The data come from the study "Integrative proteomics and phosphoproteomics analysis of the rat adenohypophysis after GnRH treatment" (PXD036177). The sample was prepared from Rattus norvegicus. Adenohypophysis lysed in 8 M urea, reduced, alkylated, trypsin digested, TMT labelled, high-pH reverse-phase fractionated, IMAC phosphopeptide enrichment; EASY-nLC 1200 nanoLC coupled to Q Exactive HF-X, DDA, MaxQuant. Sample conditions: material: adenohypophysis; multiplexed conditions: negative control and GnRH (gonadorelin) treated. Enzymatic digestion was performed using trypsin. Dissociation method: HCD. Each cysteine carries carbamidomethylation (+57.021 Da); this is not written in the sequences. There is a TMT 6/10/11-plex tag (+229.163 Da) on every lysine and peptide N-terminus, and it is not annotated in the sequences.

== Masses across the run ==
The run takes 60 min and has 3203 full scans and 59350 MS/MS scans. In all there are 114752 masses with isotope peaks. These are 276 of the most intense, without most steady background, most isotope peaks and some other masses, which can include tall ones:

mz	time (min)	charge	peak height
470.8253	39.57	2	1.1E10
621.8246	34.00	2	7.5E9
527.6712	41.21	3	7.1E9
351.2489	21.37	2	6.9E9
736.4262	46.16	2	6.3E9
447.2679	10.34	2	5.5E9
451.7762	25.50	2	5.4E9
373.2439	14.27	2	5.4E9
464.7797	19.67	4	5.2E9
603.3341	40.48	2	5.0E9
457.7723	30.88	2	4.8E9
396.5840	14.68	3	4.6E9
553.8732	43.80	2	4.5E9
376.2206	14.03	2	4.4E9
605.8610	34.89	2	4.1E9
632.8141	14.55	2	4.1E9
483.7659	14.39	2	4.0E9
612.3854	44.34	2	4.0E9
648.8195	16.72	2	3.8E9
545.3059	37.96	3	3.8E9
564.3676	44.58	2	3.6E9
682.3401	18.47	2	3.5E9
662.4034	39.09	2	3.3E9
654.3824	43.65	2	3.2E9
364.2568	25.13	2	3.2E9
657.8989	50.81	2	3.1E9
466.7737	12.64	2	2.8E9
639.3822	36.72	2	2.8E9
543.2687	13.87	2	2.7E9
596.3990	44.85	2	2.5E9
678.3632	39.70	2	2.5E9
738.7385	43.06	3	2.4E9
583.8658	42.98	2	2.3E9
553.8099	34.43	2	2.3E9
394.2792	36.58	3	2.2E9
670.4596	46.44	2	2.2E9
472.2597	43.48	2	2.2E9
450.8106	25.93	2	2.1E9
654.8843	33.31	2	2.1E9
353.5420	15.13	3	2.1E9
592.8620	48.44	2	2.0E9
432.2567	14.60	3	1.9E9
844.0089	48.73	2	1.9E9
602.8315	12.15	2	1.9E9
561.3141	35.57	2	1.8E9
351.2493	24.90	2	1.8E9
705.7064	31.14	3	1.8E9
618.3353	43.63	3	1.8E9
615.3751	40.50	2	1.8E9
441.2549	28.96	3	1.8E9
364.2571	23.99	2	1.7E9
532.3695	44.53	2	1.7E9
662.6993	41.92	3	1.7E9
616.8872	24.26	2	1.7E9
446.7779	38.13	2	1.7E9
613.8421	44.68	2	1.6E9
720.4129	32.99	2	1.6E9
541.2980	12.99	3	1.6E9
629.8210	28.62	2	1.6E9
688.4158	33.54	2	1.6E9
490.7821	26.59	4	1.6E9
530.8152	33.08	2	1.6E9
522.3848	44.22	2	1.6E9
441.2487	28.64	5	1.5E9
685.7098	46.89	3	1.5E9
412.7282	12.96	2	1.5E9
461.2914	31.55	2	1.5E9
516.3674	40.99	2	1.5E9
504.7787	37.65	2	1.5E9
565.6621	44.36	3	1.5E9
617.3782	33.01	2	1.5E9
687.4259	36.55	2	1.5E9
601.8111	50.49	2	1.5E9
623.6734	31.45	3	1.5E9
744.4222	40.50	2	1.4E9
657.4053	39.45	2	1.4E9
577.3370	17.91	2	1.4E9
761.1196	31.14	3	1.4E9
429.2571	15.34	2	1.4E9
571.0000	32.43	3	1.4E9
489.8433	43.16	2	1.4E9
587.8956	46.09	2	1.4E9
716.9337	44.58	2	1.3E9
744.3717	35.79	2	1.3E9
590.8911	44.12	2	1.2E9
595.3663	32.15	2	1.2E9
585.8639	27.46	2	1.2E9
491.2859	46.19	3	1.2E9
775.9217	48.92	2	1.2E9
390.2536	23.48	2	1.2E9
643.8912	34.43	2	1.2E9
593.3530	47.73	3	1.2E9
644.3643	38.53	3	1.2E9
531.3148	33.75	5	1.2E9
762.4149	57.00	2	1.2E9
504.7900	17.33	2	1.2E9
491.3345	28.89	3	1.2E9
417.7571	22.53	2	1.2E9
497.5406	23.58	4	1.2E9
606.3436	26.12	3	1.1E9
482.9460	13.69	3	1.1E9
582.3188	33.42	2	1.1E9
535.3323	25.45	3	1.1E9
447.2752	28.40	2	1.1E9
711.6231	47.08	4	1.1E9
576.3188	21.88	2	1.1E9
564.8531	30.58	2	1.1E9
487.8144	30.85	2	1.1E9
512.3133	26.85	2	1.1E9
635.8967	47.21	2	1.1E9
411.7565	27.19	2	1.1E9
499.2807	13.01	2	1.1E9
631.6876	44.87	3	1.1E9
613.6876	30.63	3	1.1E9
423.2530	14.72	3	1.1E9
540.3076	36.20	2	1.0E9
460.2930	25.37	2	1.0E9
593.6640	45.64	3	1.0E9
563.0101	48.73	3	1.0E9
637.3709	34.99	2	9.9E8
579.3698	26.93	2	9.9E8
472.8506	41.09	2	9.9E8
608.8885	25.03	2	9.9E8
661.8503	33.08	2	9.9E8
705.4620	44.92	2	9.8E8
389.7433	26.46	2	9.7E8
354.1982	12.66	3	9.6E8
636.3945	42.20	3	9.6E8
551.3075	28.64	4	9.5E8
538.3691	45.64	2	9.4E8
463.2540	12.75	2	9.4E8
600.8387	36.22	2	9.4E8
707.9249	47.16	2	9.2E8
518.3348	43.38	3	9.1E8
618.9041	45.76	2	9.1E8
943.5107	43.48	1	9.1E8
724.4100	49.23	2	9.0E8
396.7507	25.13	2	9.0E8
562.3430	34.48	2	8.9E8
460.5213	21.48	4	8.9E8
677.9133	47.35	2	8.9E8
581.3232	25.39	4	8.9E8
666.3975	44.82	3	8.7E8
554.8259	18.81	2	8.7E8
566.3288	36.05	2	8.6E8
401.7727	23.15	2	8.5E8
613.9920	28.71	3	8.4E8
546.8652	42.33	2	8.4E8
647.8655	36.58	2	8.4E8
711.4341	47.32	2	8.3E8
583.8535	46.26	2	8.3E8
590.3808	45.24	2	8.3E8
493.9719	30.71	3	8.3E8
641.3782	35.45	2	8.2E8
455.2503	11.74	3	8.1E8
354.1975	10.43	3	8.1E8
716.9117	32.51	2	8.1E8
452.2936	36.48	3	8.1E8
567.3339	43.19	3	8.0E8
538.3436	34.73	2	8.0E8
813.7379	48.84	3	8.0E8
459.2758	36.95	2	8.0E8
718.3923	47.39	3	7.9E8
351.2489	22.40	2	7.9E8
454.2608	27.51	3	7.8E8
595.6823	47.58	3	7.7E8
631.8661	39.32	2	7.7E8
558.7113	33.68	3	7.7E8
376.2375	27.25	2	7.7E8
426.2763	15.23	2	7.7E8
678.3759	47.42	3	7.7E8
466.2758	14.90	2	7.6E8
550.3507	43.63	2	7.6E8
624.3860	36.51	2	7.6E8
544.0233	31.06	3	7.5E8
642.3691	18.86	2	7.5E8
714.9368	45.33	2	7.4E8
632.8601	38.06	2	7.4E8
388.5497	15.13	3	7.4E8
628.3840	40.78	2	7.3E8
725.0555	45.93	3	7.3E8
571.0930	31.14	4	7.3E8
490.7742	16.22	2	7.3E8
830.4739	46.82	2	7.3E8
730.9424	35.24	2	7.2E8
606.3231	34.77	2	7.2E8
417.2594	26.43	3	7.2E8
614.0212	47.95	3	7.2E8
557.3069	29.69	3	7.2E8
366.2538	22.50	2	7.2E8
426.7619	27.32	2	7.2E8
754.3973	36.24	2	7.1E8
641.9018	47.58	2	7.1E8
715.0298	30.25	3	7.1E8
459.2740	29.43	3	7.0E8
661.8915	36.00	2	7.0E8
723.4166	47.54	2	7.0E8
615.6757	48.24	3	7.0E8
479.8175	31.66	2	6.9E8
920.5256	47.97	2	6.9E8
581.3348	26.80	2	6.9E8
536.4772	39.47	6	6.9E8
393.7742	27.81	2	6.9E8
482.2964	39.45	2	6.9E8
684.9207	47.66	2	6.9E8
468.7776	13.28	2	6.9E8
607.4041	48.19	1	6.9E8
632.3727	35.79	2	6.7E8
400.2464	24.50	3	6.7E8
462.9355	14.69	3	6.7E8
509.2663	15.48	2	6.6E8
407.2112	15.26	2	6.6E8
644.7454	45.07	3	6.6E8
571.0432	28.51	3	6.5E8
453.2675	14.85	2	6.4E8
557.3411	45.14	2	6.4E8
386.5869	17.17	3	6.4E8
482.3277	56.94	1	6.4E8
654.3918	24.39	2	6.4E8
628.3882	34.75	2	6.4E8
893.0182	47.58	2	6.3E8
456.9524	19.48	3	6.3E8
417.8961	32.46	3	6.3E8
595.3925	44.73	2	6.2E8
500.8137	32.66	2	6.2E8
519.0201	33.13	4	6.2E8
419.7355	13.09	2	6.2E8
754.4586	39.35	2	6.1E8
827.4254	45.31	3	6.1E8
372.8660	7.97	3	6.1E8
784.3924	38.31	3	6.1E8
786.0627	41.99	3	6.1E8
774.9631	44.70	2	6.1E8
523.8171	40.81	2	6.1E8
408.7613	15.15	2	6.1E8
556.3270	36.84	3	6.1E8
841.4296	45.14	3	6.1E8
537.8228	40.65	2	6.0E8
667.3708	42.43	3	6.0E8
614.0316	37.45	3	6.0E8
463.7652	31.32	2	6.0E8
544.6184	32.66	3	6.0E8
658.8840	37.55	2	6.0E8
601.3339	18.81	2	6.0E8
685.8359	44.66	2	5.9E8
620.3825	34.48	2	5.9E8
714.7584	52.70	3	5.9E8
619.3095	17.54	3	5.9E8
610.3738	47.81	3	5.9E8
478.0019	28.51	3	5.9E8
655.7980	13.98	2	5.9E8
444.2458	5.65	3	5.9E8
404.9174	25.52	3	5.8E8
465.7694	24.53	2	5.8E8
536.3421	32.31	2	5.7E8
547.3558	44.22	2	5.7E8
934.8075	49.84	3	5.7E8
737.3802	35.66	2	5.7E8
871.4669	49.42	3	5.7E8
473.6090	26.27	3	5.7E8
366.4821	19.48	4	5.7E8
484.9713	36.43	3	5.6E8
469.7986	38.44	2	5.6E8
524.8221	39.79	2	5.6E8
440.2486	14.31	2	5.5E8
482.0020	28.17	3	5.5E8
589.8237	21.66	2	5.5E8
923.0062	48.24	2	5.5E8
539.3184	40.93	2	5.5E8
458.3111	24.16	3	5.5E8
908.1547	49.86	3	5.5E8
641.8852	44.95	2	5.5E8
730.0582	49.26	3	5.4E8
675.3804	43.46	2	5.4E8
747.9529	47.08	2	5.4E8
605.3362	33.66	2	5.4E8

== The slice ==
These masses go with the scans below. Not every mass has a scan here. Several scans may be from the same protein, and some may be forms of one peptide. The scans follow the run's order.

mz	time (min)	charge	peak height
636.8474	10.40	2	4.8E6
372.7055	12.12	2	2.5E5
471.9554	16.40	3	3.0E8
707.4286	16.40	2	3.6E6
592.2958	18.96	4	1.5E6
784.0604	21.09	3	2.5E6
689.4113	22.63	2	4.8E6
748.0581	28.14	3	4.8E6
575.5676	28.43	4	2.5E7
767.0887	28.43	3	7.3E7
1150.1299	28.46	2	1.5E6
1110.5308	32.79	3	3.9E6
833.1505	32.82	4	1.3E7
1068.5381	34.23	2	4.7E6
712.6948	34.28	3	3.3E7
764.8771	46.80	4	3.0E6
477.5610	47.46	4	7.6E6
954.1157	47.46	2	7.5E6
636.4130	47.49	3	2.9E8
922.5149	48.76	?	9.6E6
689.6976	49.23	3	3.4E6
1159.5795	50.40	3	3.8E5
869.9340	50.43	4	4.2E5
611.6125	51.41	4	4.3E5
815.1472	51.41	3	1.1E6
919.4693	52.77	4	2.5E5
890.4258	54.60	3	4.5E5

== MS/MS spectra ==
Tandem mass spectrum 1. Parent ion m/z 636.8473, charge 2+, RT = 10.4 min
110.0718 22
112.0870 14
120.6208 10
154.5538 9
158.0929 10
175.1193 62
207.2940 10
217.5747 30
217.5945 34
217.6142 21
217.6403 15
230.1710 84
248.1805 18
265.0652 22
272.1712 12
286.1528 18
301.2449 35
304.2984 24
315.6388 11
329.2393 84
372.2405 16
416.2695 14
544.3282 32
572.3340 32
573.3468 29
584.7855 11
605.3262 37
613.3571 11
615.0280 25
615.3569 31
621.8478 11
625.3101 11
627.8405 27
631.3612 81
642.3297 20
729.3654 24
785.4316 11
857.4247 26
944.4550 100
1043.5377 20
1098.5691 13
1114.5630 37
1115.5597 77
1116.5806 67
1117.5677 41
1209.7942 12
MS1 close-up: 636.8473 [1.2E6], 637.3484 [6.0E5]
Ions assigned: y1 (175.1193) | y6 (642.3297) | y7 (729.3654) | y9 (857.4247) | y10 (944.4550) | b1 (329.2393) | b2 (416.2695) | b4 (544.3282) | b5 (631.3612) | b7 (785.4316) | b10 (1098.5691) | y1-NH3 (158.0929) | y2-NH3 (286.1528) | y6-NH3 (625.3101) | b5-H2O (613.3571) | a1 (301.2449) | p-H2O 2+ (627.8405) | Imm-R-NH3 (112.0870) | whole tag (230.1710)
ID: VSGASPGGQQR (0.99)
Protein: Synapsin-1 (Syn1, P09951)

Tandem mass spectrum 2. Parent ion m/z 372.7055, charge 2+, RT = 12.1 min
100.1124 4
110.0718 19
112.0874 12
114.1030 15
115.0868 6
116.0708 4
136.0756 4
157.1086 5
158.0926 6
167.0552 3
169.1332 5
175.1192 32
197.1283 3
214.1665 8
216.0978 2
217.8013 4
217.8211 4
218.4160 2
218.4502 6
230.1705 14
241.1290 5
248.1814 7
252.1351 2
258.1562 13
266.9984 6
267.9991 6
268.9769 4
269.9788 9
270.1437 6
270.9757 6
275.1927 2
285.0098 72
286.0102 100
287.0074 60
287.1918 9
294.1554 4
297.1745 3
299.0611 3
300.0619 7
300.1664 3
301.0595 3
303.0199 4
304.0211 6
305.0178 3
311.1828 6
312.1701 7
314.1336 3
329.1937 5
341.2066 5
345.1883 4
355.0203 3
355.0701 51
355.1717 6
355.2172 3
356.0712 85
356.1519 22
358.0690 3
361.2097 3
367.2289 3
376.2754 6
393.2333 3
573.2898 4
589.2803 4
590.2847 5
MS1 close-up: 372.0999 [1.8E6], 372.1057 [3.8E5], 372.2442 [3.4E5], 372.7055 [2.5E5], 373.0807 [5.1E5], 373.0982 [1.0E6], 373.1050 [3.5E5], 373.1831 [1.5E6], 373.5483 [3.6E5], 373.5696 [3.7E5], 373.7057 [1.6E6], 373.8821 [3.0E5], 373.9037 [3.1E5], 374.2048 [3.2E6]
Ions assigned: no assignments
ID: no confident match

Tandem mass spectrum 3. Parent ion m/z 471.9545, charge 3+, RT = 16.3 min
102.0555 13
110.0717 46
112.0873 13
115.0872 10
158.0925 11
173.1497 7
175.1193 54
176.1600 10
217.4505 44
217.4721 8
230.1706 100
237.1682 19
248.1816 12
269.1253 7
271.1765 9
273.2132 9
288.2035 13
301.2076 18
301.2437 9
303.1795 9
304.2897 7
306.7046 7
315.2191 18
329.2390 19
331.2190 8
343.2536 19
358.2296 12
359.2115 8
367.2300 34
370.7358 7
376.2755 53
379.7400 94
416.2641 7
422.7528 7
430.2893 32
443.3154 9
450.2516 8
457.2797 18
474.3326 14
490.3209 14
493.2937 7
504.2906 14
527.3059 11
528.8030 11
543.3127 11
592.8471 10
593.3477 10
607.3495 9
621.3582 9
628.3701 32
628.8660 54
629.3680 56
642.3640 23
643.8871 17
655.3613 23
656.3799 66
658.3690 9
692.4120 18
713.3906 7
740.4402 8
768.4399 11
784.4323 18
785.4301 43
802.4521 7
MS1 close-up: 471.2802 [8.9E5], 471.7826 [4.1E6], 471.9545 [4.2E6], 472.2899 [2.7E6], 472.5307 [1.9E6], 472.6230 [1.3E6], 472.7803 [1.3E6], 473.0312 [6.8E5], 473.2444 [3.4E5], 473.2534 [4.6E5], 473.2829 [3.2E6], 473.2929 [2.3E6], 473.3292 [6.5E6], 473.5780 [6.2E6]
Ions assigned: y1 (376.2755) | y2 2+ (237.1682) | y3 2+ (315.2191) | y4 2+ (379.7400) | y7 2+ (543.3127) | b1 (329.2390) | b2 (430.2893) | b4 (656.3799) | b5 (785.4301) | y3-NH3 2+ (306.7046) | y4-H2O 2+ (370.7358) | a1 (301.2437) | Imm-E (102.0555) | Imm-R-NH3 (112.0873) | whole tag (230.1706)
ID: VTPEERPK (0.98)
Protein: Glucose-6-phosphate 1-dehydrogenase (G6pdx, P05370)

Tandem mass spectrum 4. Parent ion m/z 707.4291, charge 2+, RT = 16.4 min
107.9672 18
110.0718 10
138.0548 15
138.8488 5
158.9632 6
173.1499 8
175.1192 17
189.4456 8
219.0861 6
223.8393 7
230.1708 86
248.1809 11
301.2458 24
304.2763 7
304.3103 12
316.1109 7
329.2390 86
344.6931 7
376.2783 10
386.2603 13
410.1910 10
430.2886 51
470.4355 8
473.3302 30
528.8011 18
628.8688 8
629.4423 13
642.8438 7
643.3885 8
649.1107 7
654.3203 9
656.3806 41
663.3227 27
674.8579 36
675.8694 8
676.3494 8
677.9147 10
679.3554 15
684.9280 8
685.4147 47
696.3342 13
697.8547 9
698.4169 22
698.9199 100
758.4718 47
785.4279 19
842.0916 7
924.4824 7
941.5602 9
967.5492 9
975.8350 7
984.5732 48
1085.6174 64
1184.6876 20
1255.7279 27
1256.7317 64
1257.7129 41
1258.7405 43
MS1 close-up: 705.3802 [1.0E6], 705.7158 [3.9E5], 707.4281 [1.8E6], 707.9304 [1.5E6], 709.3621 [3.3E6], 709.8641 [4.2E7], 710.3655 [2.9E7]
The same neutral mass as scan 3, at another charge and at about the same time. Shared peaks include that scan's b1, b2, b4, b5 and y1.
Ions assigned: y1 (376.2783) | y2 (473.3302) | y4 (758.4718) | y6 (984.5732) | y7 (1085.6174) | b1 (329.2390) | b2 (430.2886) | b4 (656.3806) | b5 (785.4279) | y6-NH3 (967.5492) | a1 (301.2458) | p-H2O 2+ (698.4169) | p-NH3 2+ (698.9199) | whole tag (230.1708)
ID: VTPEERPK (0.98)
Protein: Glucose-6-phosphate 1-dehydrogenase (G6pdx, P05370)

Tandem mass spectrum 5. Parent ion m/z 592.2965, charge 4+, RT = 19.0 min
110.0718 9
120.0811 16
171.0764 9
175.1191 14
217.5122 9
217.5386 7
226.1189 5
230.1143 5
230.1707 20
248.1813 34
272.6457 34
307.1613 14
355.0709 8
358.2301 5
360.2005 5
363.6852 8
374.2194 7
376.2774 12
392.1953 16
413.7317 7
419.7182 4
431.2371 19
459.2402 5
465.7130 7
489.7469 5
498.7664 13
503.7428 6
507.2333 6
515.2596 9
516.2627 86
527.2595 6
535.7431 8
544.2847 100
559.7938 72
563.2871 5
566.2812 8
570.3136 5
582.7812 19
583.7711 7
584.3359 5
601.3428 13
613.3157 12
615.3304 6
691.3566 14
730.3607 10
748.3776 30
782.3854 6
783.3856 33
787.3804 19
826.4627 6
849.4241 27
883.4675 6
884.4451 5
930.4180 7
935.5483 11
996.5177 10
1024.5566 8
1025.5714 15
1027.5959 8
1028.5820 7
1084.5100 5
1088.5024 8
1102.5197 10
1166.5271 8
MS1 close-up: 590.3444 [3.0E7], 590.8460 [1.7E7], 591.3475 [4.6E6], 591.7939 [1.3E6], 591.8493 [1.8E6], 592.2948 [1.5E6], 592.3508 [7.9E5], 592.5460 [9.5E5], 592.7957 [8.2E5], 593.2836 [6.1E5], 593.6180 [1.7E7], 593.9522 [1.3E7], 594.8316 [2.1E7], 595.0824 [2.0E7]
Ions assigned: y1 (175.1191) | y3 (360.2005) | y4 (431.2371) | y6 (601.3428) | y8 (826.4627) | y8 2+ (413.7317) | y9 (883.4675) | y10 (996.5177) | y10 2+ (498.7664) | b2 (374.2194) | b5 (615.3304) | b6 (730.3607) | b7 (787.3804) | int. GPA (226.1189) | whole tag (230.1707)
ID: GSP[Oxidation]GADGPAGSP[Oxidation]GTP[Oxidation]GPQGIAGQR (0.70) or something unlisted (0.30)
Protein: Collagen alpha-1(I) chain (Col1a1, P02454), if the peptide is right

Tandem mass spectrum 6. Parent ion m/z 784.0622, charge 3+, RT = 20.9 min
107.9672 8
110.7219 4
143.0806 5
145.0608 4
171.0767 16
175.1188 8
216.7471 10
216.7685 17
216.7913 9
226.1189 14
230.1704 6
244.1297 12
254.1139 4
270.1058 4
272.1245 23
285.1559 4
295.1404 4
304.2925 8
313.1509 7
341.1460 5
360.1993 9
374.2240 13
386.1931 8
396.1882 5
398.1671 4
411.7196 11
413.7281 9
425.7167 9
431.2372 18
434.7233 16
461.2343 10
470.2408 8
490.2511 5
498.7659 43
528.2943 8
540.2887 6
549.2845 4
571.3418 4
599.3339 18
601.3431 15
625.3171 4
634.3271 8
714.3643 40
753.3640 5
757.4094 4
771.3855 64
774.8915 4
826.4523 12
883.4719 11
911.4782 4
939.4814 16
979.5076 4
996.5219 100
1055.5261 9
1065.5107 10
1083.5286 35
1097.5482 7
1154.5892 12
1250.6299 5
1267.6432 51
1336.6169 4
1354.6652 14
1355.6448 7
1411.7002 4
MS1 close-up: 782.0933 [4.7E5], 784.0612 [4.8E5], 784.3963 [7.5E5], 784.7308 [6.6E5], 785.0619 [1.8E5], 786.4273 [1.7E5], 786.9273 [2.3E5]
Ions assigned: y1 (175.1188) | y3 (360.1993) | y4 (431.2372) | y6 (601.3431) | y8 (826.4523) | y8 2+ (413.7281) | y9 (883.4719) | y10 (996.5219) | y10 2+ (498.7659) | y11 2+ (549.2845) | y12 (1154.5892) | y13 (1267.6432) | y13 2+ (634.3271) | y15 (1411.7002) | b2 (374.2240) | b4 (528.2943) | b5 (599.3339) | b6 (714.3643) | b7 (771.3855) | b9 (939.4814) | b11 (1083.5286) | b14 (1354.6652) | y10-NH3 (979.5076) | y10-NH3 2+ (490.2511) | y11-H2O 2+ (540.2887) | y13-NH3 (1250.6299) | y13-H2O 2+ (625.3171) | b7-H2O (753.3640) | b11-H2O (1065.5107) | b14-H2O (1336.6169) | a5 (571.3418) | a9 (911.4782) | a11 (1055.5261) | int. P[Oxidation]G-CO (143.0806) | int. GS (145.0608) | int. P[Oxidation]G (171.0767) | int. PQ (226.1189) | int. P[Oxidation]GT-H2O (254.1139) | int. P[Oxidation]GT (272.1245) | int. SPGA (313.1509) | int. PGAD (341.1460) | int. P[Oxidation]GPQ (396.1882) | int. PGADG (398.1671) | whole tag (230.1704)
ID: GSPGADGPAGSP[Oxidation]GTP[Oxidation]GPQGIAGQR (0.90)
Protein: Collagen alpha-1(I) chain (Col1a1, P02454)

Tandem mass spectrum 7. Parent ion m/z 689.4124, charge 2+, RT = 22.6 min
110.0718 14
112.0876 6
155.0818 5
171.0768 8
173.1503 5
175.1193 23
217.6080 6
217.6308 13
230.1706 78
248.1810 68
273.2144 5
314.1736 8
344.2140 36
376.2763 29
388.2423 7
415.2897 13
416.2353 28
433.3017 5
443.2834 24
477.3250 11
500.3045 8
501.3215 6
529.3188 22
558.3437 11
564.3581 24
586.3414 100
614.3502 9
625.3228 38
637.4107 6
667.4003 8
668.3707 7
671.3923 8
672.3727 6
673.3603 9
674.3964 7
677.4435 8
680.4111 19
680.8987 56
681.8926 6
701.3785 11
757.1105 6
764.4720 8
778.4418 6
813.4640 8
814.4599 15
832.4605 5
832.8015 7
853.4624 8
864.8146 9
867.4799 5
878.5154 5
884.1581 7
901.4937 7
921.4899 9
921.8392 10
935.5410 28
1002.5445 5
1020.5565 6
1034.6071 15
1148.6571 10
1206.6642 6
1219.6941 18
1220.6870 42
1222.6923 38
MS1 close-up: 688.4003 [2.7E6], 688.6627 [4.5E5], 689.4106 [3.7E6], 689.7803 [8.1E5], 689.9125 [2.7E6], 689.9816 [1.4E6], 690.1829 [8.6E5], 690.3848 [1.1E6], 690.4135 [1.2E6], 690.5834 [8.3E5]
Ions assigned: y1 (376.2763) | y2 (477.3250) | y3 (564.3581) | y4 (677.4435) | y5 (764.4720) | y6 (878.5154) | y7 (935.5410) | y8 (1034.6071) | b1 (344.2140) | b2 (443.2834) | b3 (500.3045) | b4 (614.3502) | b5 (701.3785) | b6 (814.4599) | b7 (901.4937) | b8 (1002.5445) | a2 (415.2897) | p-H2O 2+ (680.4111) | p-NH3 2+ (680.8987) | whole tag (230.1706)
ID: NVGNSISTK (0.99)
Protein: Protein 4.2 (Epb42, A6HPL9)

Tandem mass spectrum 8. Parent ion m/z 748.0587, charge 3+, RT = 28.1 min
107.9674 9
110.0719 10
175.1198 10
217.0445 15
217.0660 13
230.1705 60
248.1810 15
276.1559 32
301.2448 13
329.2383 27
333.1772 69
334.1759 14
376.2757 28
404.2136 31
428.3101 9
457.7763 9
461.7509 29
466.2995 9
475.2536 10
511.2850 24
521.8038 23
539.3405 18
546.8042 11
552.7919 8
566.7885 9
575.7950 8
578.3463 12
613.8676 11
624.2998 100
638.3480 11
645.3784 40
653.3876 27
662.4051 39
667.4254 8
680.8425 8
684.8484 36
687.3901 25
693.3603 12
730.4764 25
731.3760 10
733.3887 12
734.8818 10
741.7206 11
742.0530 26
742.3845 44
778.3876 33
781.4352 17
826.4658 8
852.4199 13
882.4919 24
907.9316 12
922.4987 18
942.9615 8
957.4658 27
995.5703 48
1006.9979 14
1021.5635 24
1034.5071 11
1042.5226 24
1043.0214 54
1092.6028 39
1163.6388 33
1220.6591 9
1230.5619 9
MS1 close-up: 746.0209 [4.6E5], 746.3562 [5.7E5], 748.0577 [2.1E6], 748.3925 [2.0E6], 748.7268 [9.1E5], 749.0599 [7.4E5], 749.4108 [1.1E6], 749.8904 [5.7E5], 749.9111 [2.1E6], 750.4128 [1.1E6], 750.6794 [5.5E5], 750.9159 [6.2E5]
Ions assigned: y1 (376.2757) | y2 (539.3405) | y3 (653.3876) | y4 (781.4352) | y5 (882.4919) | y6 (995.5703) | y10 2+ (778.3876) | y13 2+ (907.9316) | y14 2+ (957.4658) | b1 (329.2383) | b2 (428.3101) | b5 (687.3901) | b8 2+ (566.7885) | b9 2+ (624.2998) | b10 2+ (680.8425) | b11 2+ (731.3760) | b13 2+ (852.4199) | y7-H2O (1092.6028) | y7-H2O 2+ (546.8042) | b6-NH3 (826.4658) | b9-NH3 (1230.5619) | a1 (301.2448) | p-H2O 3+ (742.0530) | p-NH3 3+ (742.3845) | whole tag (230.1705)
ID: VVGSDRCEDITQNYK (0.99)
Protein: Protein 4.2 (Epb42, A6HPL9)

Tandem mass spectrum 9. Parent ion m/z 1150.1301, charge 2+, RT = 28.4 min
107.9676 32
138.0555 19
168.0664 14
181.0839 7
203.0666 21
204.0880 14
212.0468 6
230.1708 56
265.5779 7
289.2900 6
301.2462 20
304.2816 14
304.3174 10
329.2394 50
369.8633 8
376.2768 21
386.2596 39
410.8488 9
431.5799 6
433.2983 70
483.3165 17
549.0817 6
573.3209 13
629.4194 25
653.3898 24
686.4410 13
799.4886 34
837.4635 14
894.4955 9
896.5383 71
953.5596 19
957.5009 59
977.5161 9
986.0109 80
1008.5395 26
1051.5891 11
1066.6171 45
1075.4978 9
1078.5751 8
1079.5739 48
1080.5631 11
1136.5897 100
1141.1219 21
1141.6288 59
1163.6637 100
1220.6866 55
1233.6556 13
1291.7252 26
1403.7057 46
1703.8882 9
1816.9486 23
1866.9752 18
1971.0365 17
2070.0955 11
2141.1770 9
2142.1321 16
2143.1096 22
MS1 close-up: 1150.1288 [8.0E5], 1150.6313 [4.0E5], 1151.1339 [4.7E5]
Ions assigned: y1 (376.2768) | y2 (433.2983) | y4 (629.4194) | y5 (686.4410) | y6 (799.4886) | y7 (896.5383) | y8 (953.5596) | y9 (1066.6171) | y10 (1163.6637) | y11 (1220.6866) | y12 (1291.7252) | y17 (1703.8882) | y18 (1816.9486) | y19 2+ (957.5009) | y20 (1971.0365) | y20 2+ (986.0109) | b1 (329.2394) | b2 (386.2596) | b3 (483.3165) | b5 (653.3898) | b7 (837.4635) | b8 (894.4955) | b9 (1008.5395) | b10 (1079.5739) | b11 (1136.5897) | b12 (1233.6556) | b14 (1403.7057) | b19 (1866.9752) | y20-NH3 2+ (977.5161) | a1 (301.2462) | p-H2O 2+ (1141.1219) | p-NH3 2+ (1141.6288) | whole tag (230.1708)
ID: VGPP[Oxidation]GPSGNAGPP[Oxidation]GPP[Oxidation]GPVGK (0.90)
Protein: Collagen alpha-1(I) chain (Col1a1, P02454)

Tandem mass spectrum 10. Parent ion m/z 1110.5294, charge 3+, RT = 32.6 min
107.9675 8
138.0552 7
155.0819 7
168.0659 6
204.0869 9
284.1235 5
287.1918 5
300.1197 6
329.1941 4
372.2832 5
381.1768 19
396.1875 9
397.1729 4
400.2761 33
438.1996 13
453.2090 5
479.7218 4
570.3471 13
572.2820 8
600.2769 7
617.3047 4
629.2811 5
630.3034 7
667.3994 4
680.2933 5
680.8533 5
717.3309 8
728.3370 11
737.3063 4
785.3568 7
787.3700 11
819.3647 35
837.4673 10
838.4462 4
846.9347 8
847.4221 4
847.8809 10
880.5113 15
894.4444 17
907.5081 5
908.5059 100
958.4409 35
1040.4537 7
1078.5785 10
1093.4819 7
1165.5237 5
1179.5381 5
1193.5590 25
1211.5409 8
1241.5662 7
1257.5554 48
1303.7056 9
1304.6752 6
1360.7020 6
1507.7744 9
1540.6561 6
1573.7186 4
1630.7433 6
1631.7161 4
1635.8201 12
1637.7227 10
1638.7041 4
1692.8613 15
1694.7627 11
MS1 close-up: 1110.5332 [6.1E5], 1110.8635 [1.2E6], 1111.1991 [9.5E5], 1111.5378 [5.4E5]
Ions assigned: y3 (329.1941) | y6 (630.3034) | y7 (717.3309) | y10 (958.4409) | y10 2+ (479.7218) | y13 (1257.5554) | y13 2+ (629.2811) | y16 (1540.6561) | y17 (1637.7227) | y17 2+ (819.3647) | y18 (1694.7627) | y18 2+ (847.8809) | y25 2+ (1211.5409) | b1 (287.1918) | b2 (400.2761) | b4 (570.3471) | b5 (667.3994) | b7 (837.4673) | b8 (908.5059) | b10 (1078.5785) | b13 (1360.7020) | b14 (1507.7744) | b15 (1635.8201) | b16 (1692.8613) | y10-CH4SO (894.4444) | y13-CH4SO (1193.5590) | y17-CH4SO (1573.7186) | y17-CH4SO 2+ (787.3700) | y18-CH4SO (1630.7433) | y25-CH4SO 2+ (1179.5381) | a2 (372.2832) | a8 (880.5113) | int. GP (155.0819) | int. PGE (284.1235) | int. GEP[Oxidation] (300.1197) | int. P[Oxidation]GPP[Oxidation] (381.1768) | int. P[Oxidation]GPQ (396.1875) | int. PGEP[Oxidation] (397.1729) | int. P[Oxidation]GPP[Oxidation]G (438.1996) | int. P[Oxidation]GPQG (453.2090) | int. P[Oxidation]GPQGF (600.2769)
ID: GLP[Oxidation]GPP[Oxidation]GAP[Oxidation]GPQGFQGPPGEP[Oxidation]GEP[Oxidation]GASGPM[Oxidation]GPR (0.65) or GLP[Oxidation]GPP[Oxidation]GAP[Oxidation]GPQGFQGPPGEP[Oxidation]GEP[Oxidation]GASGP[Oxidation]MGPR (0.05) or something unlisted (0.30)
Protein: Collagen alpha-1(I) chain (Col1a1, P02454), if the peptide is right

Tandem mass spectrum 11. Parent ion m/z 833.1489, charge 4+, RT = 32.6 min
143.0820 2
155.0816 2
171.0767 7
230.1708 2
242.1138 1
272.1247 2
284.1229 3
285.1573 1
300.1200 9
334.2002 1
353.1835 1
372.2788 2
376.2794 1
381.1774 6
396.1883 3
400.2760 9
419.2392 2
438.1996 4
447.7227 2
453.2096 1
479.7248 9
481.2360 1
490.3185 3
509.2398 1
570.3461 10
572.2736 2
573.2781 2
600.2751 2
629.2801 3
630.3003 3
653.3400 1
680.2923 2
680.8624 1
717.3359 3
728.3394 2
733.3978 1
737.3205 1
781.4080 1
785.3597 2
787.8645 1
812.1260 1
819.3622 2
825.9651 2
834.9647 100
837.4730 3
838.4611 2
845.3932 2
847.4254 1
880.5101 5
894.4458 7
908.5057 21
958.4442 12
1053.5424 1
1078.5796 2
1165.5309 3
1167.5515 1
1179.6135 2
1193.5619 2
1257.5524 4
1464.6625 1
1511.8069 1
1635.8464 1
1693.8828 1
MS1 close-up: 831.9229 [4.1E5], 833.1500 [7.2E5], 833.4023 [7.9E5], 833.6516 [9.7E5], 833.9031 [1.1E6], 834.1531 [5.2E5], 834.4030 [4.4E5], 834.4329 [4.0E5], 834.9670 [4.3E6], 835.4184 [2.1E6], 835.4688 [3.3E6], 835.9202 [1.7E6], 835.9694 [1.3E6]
Ions assigned: y5 (573.2781) | y6 (630.3003) | y7 (717.3359) | y9 (845.3932) | y10 (958.4442) | y10 2+ (479.7248) | y13 (1257.5524) | y13 2+ (629.2801) | y17 2+ (819.3622) | b2 (400.2760) | b4 (570.3461) | b7 (837.4730) | b8 (908.5057) | b10 (1078.5796) | b15 (1635.8464) | y7-CH4SO (653.3400) | y10-CH4SO (894.4458) | y10-CH4SO 2+ (447.7227) | y13-CH4SO (1193.5619) | a2 (372.2788) | a8 (880.5101) | int. P[Oxidation]GA (242.1138) | int. PGE (284.1229) | int. GEP[Oxidation] (300.1200) | int. P[Oxidation]GPP[Oxidation] (381.1774) | int. P[Oxidation]GPQ (396.1883) | int. P[Oxidation]GPP[Oxidation]G (438.1996) | int. P[Oxidation]GPQG (453.2096) | int. P[Oxidation]GPP[Oxidation]GA (509.2398) | int. P[Oxidation]GPQGF (600.2751) | whole tag (230.1708)
ID: GLP[Oxidation]GPP[Oxidation]GAP[Oxidation]GPQGFQGPPGEP[Oxidation]GEP[Oxidation]GASGPM[Oxidation]GPR (0.30) or GLP[Oxidation]GPP[Oxidation]GAP[Oxidation]GPQGFQGPPGEP[Oxidation]GEP[Oxidation]GASGP[Oxidation]MGPR (0.05) or something unlisted (0.65)
Protein: Collagen alpha-1(I) chain (Col1a1, P02454), if the peptide is right

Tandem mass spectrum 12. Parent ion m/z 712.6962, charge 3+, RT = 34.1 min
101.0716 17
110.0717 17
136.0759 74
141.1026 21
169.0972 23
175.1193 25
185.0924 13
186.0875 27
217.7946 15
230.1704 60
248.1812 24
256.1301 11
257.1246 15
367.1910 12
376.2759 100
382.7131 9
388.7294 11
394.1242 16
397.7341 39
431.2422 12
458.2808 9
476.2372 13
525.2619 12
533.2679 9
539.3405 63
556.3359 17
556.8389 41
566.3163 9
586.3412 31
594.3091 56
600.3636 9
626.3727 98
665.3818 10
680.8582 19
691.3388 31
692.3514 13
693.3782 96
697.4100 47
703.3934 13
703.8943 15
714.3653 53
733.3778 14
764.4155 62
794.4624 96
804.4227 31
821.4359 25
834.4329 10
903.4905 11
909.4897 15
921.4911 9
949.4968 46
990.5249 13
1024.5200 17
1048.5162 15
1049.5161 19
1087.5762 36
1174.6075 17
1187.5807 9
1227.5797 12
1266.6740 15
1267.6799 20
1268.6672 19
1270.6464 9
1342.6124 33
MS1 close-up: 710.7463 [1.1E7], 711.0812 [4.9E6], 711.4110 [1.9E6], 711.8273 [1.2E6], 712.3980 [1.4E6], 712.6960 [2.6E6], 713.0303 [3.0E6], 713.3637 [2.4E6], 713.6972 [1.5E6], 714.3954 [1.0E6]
Ions assigned: y1 (376.2759) | y2 (539.3405) | y3 (626.3727) | y4 (697.4100) | y5 (794.4624) | y5 2+ (397.7341) | y6 (909.4897) | y7 (1024.5200) | y8 (1187.5807) | b2 (431.2422) | b3 (594.3091) | b4 (693.3782) | b5 (764.4155) | b6 (821.4359) | b7 (949.4968) | b9 (1227.5797) | b10 (1342.6124) | y5-H2O 2+ (388.7294) | a3 (566.3163) | a4 (665.3818) | int. PA-CO (141.1026) | int. PA (169.0972) | int. GQ (186.0875) | int. PAS (256.1301) | int. AGQ (257.1246) | int. YDD (394.1242) | Imm-Q (101.0716) | Imm-Y (136.0759) | whole tag (230.1704)
ID: NSYVAGQYDDPASYK (0.99)
Protein: Glucose-6-phosphate 1-dehydrogenase (G6pdx, P05370)

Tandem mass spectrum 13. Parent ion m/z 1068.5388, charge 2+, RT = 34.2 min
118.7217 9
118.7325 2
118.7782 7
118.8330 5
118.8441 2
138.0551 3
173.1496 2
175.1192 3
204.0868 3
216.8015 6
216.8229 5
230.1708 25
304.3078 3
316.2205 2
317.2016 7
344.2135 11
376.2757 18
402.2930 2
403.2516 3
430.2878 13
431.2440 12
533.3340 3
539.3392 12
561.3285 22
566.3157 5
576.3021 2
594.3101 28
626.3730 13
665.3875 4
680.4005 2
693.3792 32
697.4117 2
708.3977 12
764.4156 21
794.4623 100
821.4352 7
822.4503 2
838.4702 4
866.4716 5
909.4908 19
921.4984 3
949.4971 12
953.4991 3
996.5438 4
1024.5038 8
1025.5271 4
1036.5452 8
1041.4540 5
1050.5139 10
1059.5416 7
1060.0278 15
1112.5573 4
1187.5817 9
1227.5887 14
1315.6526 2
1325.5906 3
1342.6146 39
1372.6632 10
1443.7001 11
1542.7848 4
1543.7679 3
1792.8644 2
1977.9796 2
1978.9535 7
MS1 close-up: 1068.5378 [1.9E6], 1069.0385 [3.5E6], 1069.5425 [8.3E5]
The same neutral mass as scan 12, at another charge and at about the same time. Recurring here: that scan's b10, y1, y2, y3, y4, y5, y6 and y8.
Ions assigned: y1 (376.2757) | y2 (539.3392) | y3 (626.3730) | y4 (697.4117) | y5 (794.4623) | y6 (909.4908) | y8 (1187.5817) | y9 (1315.6526) | y10 (1372.6632) | y11 (1443.7001) | y14 (1792.8644) | b1 (344.2135) | b2 (431.2440) | b3 (594.3101) | b4 (693.3792) | b5 (764.4156) | b6 (821.4352) | b7 (949.4971) | b8 (1112.5573) | b9 (1227.5887) | b10 (1342.6146) | b3-H2O (576.3021) | b10-NH3 (1325.5906) | a1 (316.2205) | a2 (403.2516) | a3 (566.3157) | a4 (665.3875) | a7 (921.4984) | p-H2O 2+ (1059.5416) | p-NH3 2+ (1060.0278) | whole tag (230.1708)
ID: NSYVAGQYDDPASYK (0.99)
Protein: Glucose-6-phosphate 1-dehydrogenase (G6pdx, P05370)

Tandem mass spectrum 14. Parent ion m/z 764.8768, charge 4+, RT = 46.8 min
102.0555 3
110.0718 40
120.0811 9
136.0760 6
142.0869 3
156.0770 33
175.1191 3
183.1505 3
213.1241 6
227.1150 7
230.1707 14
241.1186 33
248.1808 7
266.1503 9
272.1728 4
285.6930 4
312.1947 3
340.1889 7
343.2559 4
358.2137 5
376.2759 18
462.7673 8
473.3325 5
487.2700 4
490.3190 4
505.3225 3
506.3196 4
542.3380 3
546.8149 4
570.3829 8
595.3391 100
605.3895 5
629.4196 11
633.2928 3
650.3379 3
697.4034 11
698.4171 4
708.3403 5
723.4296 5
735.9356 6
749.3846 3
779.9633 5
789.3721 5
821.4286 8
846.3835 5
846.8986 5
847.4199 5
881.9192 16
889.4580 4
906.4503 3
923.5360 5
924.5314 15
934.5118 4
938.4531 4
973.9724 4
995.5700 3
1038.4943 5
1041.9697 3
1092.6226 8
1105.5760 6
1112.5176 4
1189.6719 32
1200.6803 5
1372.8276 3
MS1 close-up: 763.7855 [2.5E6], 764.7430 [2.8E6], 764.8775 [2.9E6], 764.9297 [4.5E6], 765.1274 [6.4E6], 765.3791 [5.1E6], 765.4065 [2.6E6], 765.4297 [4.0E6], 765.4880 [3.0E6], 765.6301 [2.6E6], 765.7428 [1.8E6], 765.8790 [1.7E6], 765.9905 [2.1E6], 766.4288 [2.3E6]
Ions assigned: y1 (156.0770) | y2 (227.1150) | y4 (487.2700) | y6 (697.4034) | b4 (708.3403) | b5 (821.4286) | b6 (934.5118) | b8 (1105.5760) | b10 2+ (650.3379) | b12 2+ (789.3721) | b13 2+ (846.3835) | b14 2+ (881.9192) | b15 2+ (938.4531) | b16 2+ (973.9724) | b17 2+ (1038.4943) | b22 3+ (906.4503) | int. PIF (358.2137) | int. PIFLA (542.3380) | Imm-E (102.0555) | Imm-H (110.0718) | Imm-F (120.0811) | Imm-Y (136.0760) | whole tag (230.1707)
ID: SDEFLLGNHGYDNALAEM[Oxidation]HPIFLAH (0.98)
Protein: Ectonucleotide pyrophosphatase/phosphodiesterase family member 5 (Enpp5, P84039)

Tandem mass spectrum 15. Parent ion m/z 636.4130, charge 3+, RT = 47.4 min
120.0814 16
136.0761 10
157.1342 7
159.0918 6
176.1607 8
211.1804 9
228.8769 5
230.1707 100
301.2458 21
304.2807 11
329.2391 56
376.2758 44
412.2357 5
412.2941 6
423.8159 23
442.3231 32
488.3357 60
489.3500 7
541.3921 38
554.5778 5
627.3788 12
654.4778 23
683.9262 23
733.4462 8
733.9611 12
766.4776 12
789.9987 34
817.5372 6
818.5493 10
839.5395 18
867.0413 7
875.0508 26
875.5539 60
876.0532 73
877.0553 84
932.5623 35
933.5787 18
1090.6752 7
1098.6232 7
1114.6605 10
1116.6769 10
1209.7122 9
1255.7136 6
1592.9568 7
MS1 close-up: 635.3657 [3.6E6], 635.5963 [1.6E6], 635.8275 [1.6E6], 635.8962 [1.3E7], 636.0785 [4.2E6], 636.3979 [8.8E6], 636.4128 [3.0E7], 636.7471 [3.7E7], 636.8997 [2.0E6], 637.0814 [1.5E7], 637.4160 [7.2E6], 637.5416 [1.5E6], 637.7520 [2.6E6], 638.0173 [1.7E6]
Ions assigned: y1 (376.2758) | y3 2+ (423.8159) | y4 2+ (488.3357) | y5 (1090.6752) | y6 2+ (627.3788) | y7 2+ (683.9262) | y8 2+ (733.4462) | y9 2+ (789.9987) | b1 (329.2391) | b2 (442.3231) | b3 (541.3921) | b4 (654.4778) | b5 (817.5372) | b6 (932.5623) | b9 2+ (766.4776) | a1 (301.2458) | Imm-Y (136.0761) | whole tag (230.1707)
ID: VLVLYDEIKK (0.99)
Protein: ADP/ATP translocase 1 (Slc25a4, Q05962) (or a close relative)

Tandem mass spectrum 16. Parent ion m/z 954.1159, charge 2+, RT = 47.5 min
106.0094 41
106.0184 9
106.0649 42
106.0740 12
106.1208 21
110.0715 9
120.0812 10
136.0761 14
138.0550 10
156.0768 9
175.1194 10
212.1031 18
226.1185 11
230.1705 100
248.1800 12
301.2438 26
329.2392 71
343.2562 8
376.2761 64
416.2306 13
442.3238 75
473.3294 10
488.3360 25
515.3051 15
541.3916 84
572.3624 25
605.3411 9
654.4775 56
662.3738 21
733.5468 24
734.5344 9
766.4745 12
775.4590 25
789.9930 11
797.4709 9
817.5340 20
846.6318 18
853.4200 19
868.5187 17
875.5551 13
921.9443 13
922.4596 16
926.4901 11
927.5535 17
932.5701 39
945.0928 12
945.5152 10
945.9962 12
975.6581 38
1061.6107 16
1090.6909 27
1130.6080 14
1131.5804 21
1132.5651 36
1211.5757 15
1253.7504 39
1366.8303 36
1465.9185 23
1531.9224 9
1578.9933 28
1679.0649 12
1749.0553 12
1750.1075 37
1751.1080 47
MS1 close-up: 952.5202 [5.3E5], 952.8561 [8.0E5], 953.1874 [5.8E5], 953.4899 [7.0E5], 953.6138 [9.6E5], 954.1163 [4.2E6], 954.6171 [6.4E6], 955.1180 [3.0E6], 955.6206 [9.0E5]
Same neutral mass as scan 15, at another charge and at about the same time. The peaks in common include scan 15's b3, b4, b5, b6, b9 2+, y1, y5 and y9 2+.
Ions assigned: y1 (376.2761) | y2 (733.5468) | y3 (846.6318) | y4 (975.6581) | y5 (1090.6909) | y6 (1253.7504) | y7 (1366.8303) | y8 (1465.9185) | y9 (1578.9933) | y9 2+ (789.9930) | b1 (329.2392) | b2 (442.3238) | b3 (541.3916) | b4 (654.4775) | b5 (817.5340) | b6 (932.5701) | b7 (1061.6107) | b9 (1531.9224) | b9 2+ (766.4745) | a1 (301.2438) | p-H2O 2+ (945.0928) | Imm-Y (136.0761) | whole tag (230.1705)
ID: VLVLYDEIKK (0.99)
Protein: ADP/ATP translocase 1 (Slc25a4, Q05962) (or a close relative)

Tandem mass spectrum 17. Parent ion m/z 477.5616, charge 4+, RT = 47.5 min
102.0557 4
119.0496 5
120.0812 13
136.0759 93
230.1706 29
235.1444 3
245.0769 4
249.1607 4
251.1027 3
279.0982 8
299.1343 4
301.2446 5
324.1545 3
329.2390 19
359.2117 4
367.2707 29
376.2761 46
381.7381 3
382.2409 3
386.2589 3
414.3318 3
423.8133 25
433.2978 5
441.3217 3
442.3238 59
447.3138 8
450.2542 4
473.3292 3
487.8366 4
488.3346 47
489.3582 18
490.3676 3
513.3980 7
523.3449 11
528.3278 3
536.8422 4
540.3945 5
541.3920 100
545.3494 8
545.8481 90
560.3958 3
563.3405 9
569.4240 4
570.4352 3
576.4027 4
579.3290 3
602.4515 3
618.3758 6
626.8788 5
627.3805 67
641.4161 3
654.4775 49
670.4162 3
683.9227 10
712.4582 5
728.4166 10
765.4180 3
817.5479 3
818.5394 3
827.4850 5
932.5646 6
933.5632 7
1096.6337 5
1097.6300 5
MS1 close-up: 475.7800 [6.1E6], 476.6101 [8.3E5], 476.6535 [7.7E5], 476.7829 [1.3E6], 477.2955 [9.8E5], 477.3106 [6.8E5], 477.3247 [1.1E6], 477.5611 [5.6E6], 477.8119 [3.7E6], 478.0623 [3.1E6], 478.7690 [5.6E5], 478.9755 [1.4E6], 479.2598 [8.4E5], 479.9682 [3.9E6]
Same neutral mass as scan 16, at another charge and at about the same time. Recurring here: that scan's b1, b2, b3, b4, b5, b6 and y1.
Ions assigned: y1 (376.2761) | y2 2+ (367.2707) | y3 2+ (423.8133) | y4 2+ (488.3346) | y5 2+ (545.8481) | y6 2+ (627.3805) | y7 2+ (683.9227) | b1 (329.2390) | b2 (442.3238) | b3 (541.3920) | b4 (654.4775) | b5 (817.5479) | b6 (932.5646) | y5-H2O 2+ (536.8422) | y6-H2O 2+ (618.3758) | a1 (301.2446) | a2 (414.3318) | a3 (513.3980) | int. DE (245.0769) | int. YD-CO (251.1027) | int. YD (279.0982) | Imm-E (102.0557) | Imm-Y (136.0759) | whole tag (230.1706) | b6 13C (933.5632)
ID: VLVLYDEIKK (0.99)
Protein: ADP/ATP translocase 1 (Slc25a4, Q05962) (or a close relative)

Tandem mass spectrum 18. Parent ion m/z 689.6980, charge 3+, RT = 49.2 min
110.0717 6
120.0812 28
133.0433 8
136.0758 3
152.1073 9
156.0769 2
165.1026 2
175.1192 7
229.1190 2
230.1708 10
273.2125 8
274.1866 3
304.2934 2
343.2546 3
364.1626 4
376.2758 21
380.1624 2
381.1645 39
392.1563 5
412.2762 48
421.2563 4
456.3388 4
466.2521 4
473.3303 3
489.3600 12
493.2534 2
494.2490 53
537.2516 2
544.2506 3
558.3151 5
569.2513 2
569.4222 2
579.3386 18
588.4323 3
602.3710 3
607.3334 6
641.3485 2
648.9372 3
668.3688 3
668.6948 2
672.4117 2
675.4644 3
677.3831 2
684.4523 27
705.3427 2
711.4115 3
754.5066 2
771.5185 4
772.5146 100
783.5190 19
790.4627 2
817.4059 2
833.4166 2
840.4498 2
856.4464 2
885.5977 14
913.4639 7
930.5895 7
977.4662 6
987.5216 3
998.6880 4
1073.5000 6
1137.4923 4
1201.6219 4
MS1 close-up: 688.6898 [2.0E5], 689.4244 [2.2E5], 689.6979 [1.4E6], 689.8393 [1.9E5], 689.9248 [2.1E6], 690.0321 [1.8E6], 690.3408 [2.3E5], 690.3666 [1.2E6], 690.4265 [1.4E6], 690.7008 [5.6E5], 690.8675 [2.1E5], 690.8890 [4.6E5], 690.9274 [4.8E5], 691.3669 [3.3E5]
Ions assigned: y1 (175.1192) | y2 (274.1866) | y3 (421.2563) | y4 (558.3151) | y6 (833.4166) | y8 (977.4662) | y9 (1137.4923) | y9 2+ (569.2513) | b1 (343.2546) | b2 (456.3388) | b3 (569.4222) | b4 (684.4523) | b5 (783.5190) | b6 (930.5895) | y5-CH4SO (641.3485) | y7-CH4SO (856.4464) | y8-CH4SO (913.4639) | y9-CH4SO (1073.5000) | y9-CH4SO 2+ (537.2516) | Imm-H (110.0717) | Imm-F (120.0812) | Imm-C(cam) (133.0433) | whole tag (230.1708)
ID: LILDVFCGSQM[Oxidation]HFVR (0.99)
Protein: Glucose-6-phosphate 1-dehydrogenase (G6pdx, P05370)

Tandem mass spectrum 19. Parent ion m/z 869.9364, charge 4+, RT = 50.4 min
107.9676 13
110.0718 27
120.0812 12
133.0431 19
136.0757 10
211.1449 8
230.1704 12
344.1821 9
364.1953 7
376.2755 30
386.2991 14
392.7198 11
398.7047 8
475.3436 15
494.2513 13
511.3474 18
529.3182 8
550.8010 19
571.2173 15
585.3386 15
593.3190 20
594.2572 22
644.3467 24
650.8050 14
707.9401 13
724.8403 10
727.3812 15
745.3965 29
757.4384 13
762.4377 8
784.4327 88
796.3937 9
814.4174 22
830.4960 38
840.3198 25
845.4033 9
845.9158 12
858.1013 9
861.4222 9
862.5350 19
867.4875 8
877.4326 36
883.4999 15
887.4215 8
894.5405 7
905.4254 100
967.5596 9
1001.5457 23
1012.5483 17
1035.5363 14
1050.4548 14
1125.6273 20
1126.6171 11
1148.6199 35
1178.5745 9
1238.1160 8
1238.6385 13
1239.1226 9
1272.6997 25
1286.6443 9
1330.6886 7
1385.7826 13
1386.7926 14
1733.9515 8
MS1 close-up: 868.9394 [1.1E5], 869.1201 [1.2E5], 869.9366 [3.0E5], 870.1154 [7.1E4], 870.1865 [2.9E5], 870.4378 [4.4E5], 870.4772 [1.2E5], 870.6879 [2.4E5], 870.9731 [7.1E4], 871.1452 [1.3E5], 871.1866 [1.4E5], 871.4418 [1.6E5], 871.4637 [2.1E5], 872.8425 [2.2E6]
Ions assigned: y7 (784.4327) | y7 2+ (392.7198) | y8 (883.4999) | y9 (1012.5483) | y10 (1125.6273) | y11 (1272.6997) | y12 (1385.7826) | y18 2+ (1001.5457) | y22 2+ (1238.1160) | y23 2+ (1286.6443) | y23 3+ (858.1013) | b3 (529.3182) | b4 (644.3467) | b5 (745.3965) | b6 (905.4254) | b5-H2O (727.3812) | b6-H2O (887.4215) | a6 (877.4326) | int. PL (211.1449) | int. PPSCE (571.2173) | Imm-H (110.0718) | Imm-F (120.0812) | Imm-C(cam) (133.0431) | whole tag (230.1704) | y12 13C (1386.7926)
ID: LGEDTCPPSCEPGDPLHLFLEVPSSQPLR (0.90)
Protein: Protein 4.2 (Epb42, A6HPL9)

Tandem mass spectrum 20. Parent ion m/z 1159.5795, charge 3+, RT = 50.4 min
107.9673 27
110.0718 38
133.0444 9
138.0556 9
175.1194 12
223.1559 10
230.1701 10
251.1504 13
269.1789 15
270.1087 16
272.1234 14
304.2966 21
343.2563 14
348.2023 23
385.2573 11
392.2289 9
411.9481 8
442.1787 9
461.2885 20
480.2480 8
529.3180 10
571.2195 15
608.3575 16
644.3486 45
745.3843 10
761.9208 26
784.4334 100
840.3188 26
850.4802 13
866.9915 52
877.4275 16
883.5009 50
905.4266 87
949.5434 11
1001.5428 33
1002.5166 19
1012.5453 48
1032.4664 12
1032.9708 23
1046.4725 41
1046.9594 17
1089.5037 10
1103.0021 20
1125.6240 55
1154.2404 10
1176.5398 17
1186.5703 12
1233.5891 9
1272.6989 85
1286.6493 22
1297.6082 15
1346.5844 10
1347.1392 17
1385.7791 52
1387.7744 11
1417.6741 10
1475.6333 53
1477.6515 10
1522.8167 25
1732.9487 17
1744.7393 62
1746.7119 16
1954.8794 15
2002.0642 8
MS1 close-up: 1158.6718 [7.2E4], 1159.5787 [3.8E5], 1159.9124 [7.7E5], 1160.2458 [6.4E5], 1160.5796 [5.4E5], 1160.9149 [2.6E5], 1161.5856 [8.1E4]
The same neutral mass as scan 19, at another charge and at about the same time. The peaks in common include scan 19's y7, y8, y9, y10, y11, y12, y18 2+ and y23 2+.
Ions assigned: y1 (175.1194) | y3 (385.2573) | y7 (784.4334) | y8 (883.5009) | y9 (1012.5453) | y10 (1125.6240) | y11 (1272.6989) | y12 (1385.7791) | y13 (1522.8167) | y13 2+ (761.9208) | y15 2+ (866.9915) | y18 (2002.0642) | y18 2+ (1001.5428) | y23 2+ (1286.6493) | b1 (343.2563) | b3 (529.3180) | b4 (644.3486) | b5 (745.3843) | b6 (905.4266) | b9 (1186.5703) | b10 (1346.5844) | b11 (1475.6333) | b14 (1744.7393) | b16 (1954.8794) | b17 2+ (1046.4725) | b18 2+ (1103.0021) | b19 2+ (1176.5398) | b21 2+ (1297.6082) | b22 2+ (1347.1392) | a6 (877.4275) | int. LH-CO (223.1559) | int. LH (251.1504) | int. PGD (270.1087) | int. PSS (272.1234) | int. PLH (348.2023) | int. CPPS (442.1787) | int. PLHL (461.2885) | int. PGDPL (480.2480) | int. PPSCE (571.2195) | int. PLHLF (608.3575) | Imm-H (110.0718) | Imm-C(cam) (133.0444) | whole tag (230.1701)
ID: LGEDTCPPSCEPGDPLHLFLEVPSSQPLR (0.99)
Protein: Protein 4.2 (Epb42, A6HPL9)

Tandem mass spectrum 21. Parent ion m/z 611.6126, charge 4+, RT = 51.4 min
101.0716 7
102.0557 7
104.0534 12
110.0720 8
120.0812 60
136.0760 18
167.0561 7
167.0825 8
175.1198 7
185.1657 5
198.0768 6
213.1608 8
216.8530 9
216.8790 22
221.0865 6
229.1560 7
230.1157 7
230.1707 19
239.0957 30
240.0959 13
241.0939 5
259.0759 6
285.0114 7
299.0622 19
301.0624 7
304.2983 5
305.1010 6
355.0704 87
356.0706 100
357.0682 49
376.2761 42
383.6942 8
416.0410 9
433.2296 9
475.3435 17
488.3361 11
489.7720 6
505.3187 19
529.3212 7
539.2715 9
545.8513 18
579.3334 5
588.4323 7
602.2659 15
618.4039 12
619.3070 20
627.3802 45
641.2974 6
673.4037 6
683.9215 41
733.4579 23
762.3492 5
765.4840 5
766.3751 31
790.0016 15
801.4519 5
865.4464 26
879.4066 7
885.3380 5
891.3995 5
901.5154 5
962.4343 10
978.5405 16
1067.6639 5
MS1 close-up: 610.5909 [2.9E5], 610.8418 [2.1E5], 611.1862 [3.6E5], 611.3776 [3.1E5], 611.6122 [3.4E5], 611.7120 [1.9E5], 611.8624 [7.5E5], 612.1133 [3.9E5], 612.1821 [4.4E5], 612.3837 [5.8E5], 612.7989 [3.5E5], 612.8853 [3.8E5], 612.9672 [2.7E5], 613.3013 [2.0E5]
Compared with scan 17, the neutral mass is about 536.20 Da heavier. Shared peaks include that scan's y1, y4 2+, y5 2+, y6 2+ and y7 2+. Shifted by that mass: that scan's b1 to 865.4464 (b7 here), b2 to 978.5405 (b8 here).
Ions assigned: y1 (376.2761) | y4 2+ (488.3361) | y5 2+ (545.8513) | y6 2+ (627.3802) | y7 2+ (683.9215) | y8 2+ (733.4579) | y9 2+ (790.0016) | b5 (619.3070) | b6 (766.3751) | b7 (865.4464) | b8 (978.5405) | b7-CH4SO (801.4519) | Imm-E (102.0557) | Imm-M (104.0534) | Imm-F (120.0812) | Imm-Y (136.0760) | whole tag (230.1707)
ID: GM[Oxidation]GGAFVLVLYDEIKK (0.99)
Protein: ADP/ATP translocase 1 (Slc25a4, Q05962) (or a close relative)

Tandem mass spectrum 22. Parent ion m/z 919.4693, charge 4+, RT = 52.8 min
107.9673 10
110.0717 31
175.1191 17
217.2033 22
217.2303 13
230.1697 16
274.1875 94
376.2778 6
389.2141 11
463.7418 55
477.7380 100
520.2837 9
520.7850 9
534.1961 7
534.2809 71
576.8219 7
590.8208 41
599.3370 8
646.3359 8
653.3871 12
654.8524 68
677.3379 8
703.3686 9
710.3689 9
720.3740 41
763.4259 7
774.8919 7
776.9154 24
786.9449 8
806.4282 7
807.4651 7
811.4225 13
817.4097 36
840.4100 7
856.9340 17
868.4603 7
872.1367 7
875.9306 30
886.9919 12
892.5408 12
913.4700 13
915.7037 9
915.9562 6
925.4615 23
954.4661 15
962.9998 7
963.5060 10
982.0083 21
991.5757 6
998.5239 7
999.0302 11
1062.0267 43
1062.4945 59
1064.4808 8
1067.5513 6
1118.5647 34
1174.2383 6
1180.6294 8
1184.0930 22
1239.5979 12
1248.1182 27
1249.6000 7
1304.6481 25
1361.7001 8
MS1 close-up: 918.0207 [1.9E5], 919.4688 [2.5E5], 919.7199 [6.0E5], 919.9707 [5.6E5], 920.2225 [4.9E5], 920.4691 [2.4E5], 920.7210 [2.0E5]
Ions assigned: y1 (175.1191) | y2 (274.1875) | y3 (389.2141) | y11 2+ (710.3689) | y12 2+ (774.8919) | y13 2+ (840.4100) | y14 2+ (875.9306) | y15 2+ (925.4615) | y16 2+ (982.0083) | y17 2+ (1062.0267) | y18 2+ (1118.5647) | y19 2+ (1184.0930) | y20 2+ (1248.1182) | y21 2+ (1304.6481) | b4 (703.3686) | b5 (817.4097) | b6 (954.4661) | b6 2+ (477.7380) | b7 (1067.5513) | b7 2+ (534.2809) | b8 (1180.6294) | b8 2+ (590.8208) | b9 2+ (654.8524) | b10 2+ (720.3740) | b11 2+ (776.9154) | b12 2+ (856.9340) | b13 2+ (913.4700) | b14 2+ (962.9998) | b15 2+ (998.5239) | y20-NH3 2+ (1239.5979) | b9-NH3 2+ (646.3359) | Imm-H (110.0717) | whole tag (230.1697) | b14 2+ 13C (963.5060) | b15 2+ 13C (999.0302)
ID: DVMQNHLLQMLCLVAMEKPASTDSDDVR (0.99)
Protein: Glucose-6-phosphate 1-dehydrogenase (G6pdx, P05370)

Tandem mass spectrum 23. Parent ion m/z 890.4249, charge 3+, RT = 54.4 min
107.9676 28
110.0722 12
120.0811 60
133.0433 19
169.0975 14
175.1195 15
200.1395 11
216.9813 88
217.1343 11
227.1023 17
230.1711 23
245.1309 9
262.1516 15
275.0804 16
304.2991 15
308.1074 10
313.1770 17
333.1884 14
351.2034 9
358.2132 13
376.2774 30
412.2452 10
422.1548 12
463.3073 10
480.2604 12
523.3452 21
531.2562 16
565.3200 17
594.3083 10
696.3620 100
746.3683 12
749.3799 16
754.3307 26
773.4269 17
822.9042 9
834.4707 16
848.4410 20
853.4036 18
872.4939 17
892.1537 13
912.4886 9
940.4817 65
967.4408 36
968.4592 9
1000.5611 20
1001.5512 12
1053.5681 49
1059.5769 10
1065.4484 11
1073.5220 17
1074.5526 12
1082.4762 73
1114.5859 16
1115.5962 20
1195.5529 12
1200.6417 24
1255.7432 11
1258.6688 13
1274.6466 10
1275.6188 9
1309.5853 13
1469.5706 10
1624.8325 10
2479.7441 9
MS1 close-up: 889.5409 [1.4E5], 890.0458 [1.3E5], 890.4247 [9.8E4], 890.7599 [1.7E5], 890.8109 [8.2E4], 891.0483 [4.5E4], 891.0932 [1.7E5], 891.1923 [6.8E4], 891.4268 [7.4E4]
Ions assigned: y1 (175.1195) | y2 (262.1516) | y3 (333.1884) | y4 (480.2604) | y5 (594.3083) | y6 (754.3307) | y7 (853.4036) | y8 (967.4408) | b3 (565.3200) | b4 (696.3620) | b6 (940.4817) | b7 (1053.5681) | b8 (1200.6417) | a6 (912.4886) | int. PFL (358.2132) | Imm-F (120.0811) | Imm-C(cam) (133.0433) | whole tag (230.1711)
ID: FSTMPFLFCNINNVCNFASR isolated at M+1 (0.90)

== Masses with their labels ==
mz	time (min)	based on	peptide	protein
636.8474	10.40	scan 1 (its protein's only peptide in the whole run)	VSGASPGGQQR	Syn1 (rests on one peptide)
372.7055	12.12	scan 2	unlabelled	-
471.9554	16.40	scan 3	VTPEERPK	G6pdx
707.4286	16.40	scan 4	VTPEERPK	G6pdx
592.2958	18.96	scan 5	GSP[Oxidation]GADGPAGSP[Oxidation]GTP[Oxidation]GPQGIAGQR (uncertain)	Col1a1, if the peptide is right
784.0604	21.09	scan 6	GSPGADGPAGSP[Oxidation]GTP[Oxidation]GPQGIAGQR	Col1a1
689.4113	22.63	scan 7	NVGNSISTK	Epb42
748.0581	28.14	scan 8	VVGSDRCEDITQNYK	Epb42
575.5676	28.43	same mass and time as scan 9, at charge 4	VGPP[Oxidation]GPSGNAGPP[Oxidation]GPP[Oxidation]GPVGK	Col1a1
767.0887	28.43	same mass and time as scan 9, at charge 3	VGPP[Oxidation]GPSGNAGPP[Oxidation]GPP[Oxidation]GPVGK	Col1a1
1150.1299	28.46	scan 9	VGPP[Oxidation]GPSGNAGPP[Oxidation]GPP[Oxidation]GPVGK	Col1a1
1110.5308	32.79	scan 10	GLP[Oxidation]GPP[Oxidation]GAP[Oxidation]GPQGFQGPPGEP[Oxidation]GEP[Oxidation]GASGPM[Oxidation]GPR (uncertain)	Col1a1, if the peptide is right
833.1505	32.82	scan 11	GLP[Oxidation]GPP[Oxidation]GAP[Oxidation]GPQGFQGPPGEP[Oxidation]GEP[Oxidation]GASGPM[Oxidation]GPR (only a guess)	Col1a1, if the peptide is right
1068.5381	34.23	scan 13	NSYVAGQYDDPASYK	G6pdx
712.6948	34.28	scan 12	NSYVAGQYDDPASYK	G6pdx
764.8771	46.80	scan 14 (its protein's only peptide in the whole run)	SDEFLLGNHGYDNALAEM[Oxidation]HPIFLAH	Enpp5 (rests on one peptide)
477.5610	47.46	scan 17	VLVLYDEIKK	Slc25a4 (or a close relative)
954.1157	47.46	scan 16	VLVLYDEIKK	Slc25a4 (or a close relative)
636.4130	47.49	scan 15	VLVLYDEIKK	Slc25a4 (or a close relative)
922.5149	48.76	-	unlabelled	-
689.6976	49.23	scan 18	LILDVFCGSQM[Oxidation]HFVR	G6pdx
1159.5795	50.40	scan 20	LGEDTCPPSCEPGDPLHLFLEVPSSQPLR	Epb42
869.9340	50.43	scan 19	LGEDTCPPSCEPGDPLHLFLEVPSSQPLR	Epb42
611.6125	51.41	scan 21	GM[Oxidation]GGAFVLVLYDEIKK	Slc25a4 (or a close relative)
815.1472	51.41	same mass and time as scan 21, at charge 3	GM[Oxidation]GGAFVLVLYDEIKK	Slc25a4 (or a close relative)
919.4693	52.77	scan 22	DVMQNHLLQMLCLVAMEKPASTDSDDVR	G6pdx
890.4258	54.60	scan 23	FSTMPFLFCNINNVCNFASR isolated at M+1	-

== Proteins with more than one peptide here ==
- Scans 3, 4, 12, 13, 18 and 22: 4 peptides of Glucose-6-phosphate 1-dehydrogenase (G6pdx, P05370). These scans cover residues 90-97, 105-119, 258-285 and 440-454 of its 515 residues.
- Scans 6 and 9: 2 peptides of Collagen alpha-1(I) chain (Col1a1, P02454). These scans cover residues 872-892 and 924-947 of its 1453 residues. Scans 5, 10 and 11 may belong here too.
- Scans 7, 8, 19 and 20: 3 peptides of Protein 4.2 (Epb42, A6HPL9). These scans cover residues 413-436 and 458-486 of its 689 residues.
- Scans 15, 16, 17 and 21: 2 peptides of ADP/ATP translocase 1 (Slc25a4, Q05962). These scans cover residues 281-296 of its 298 residues. Each could also come from a close relative.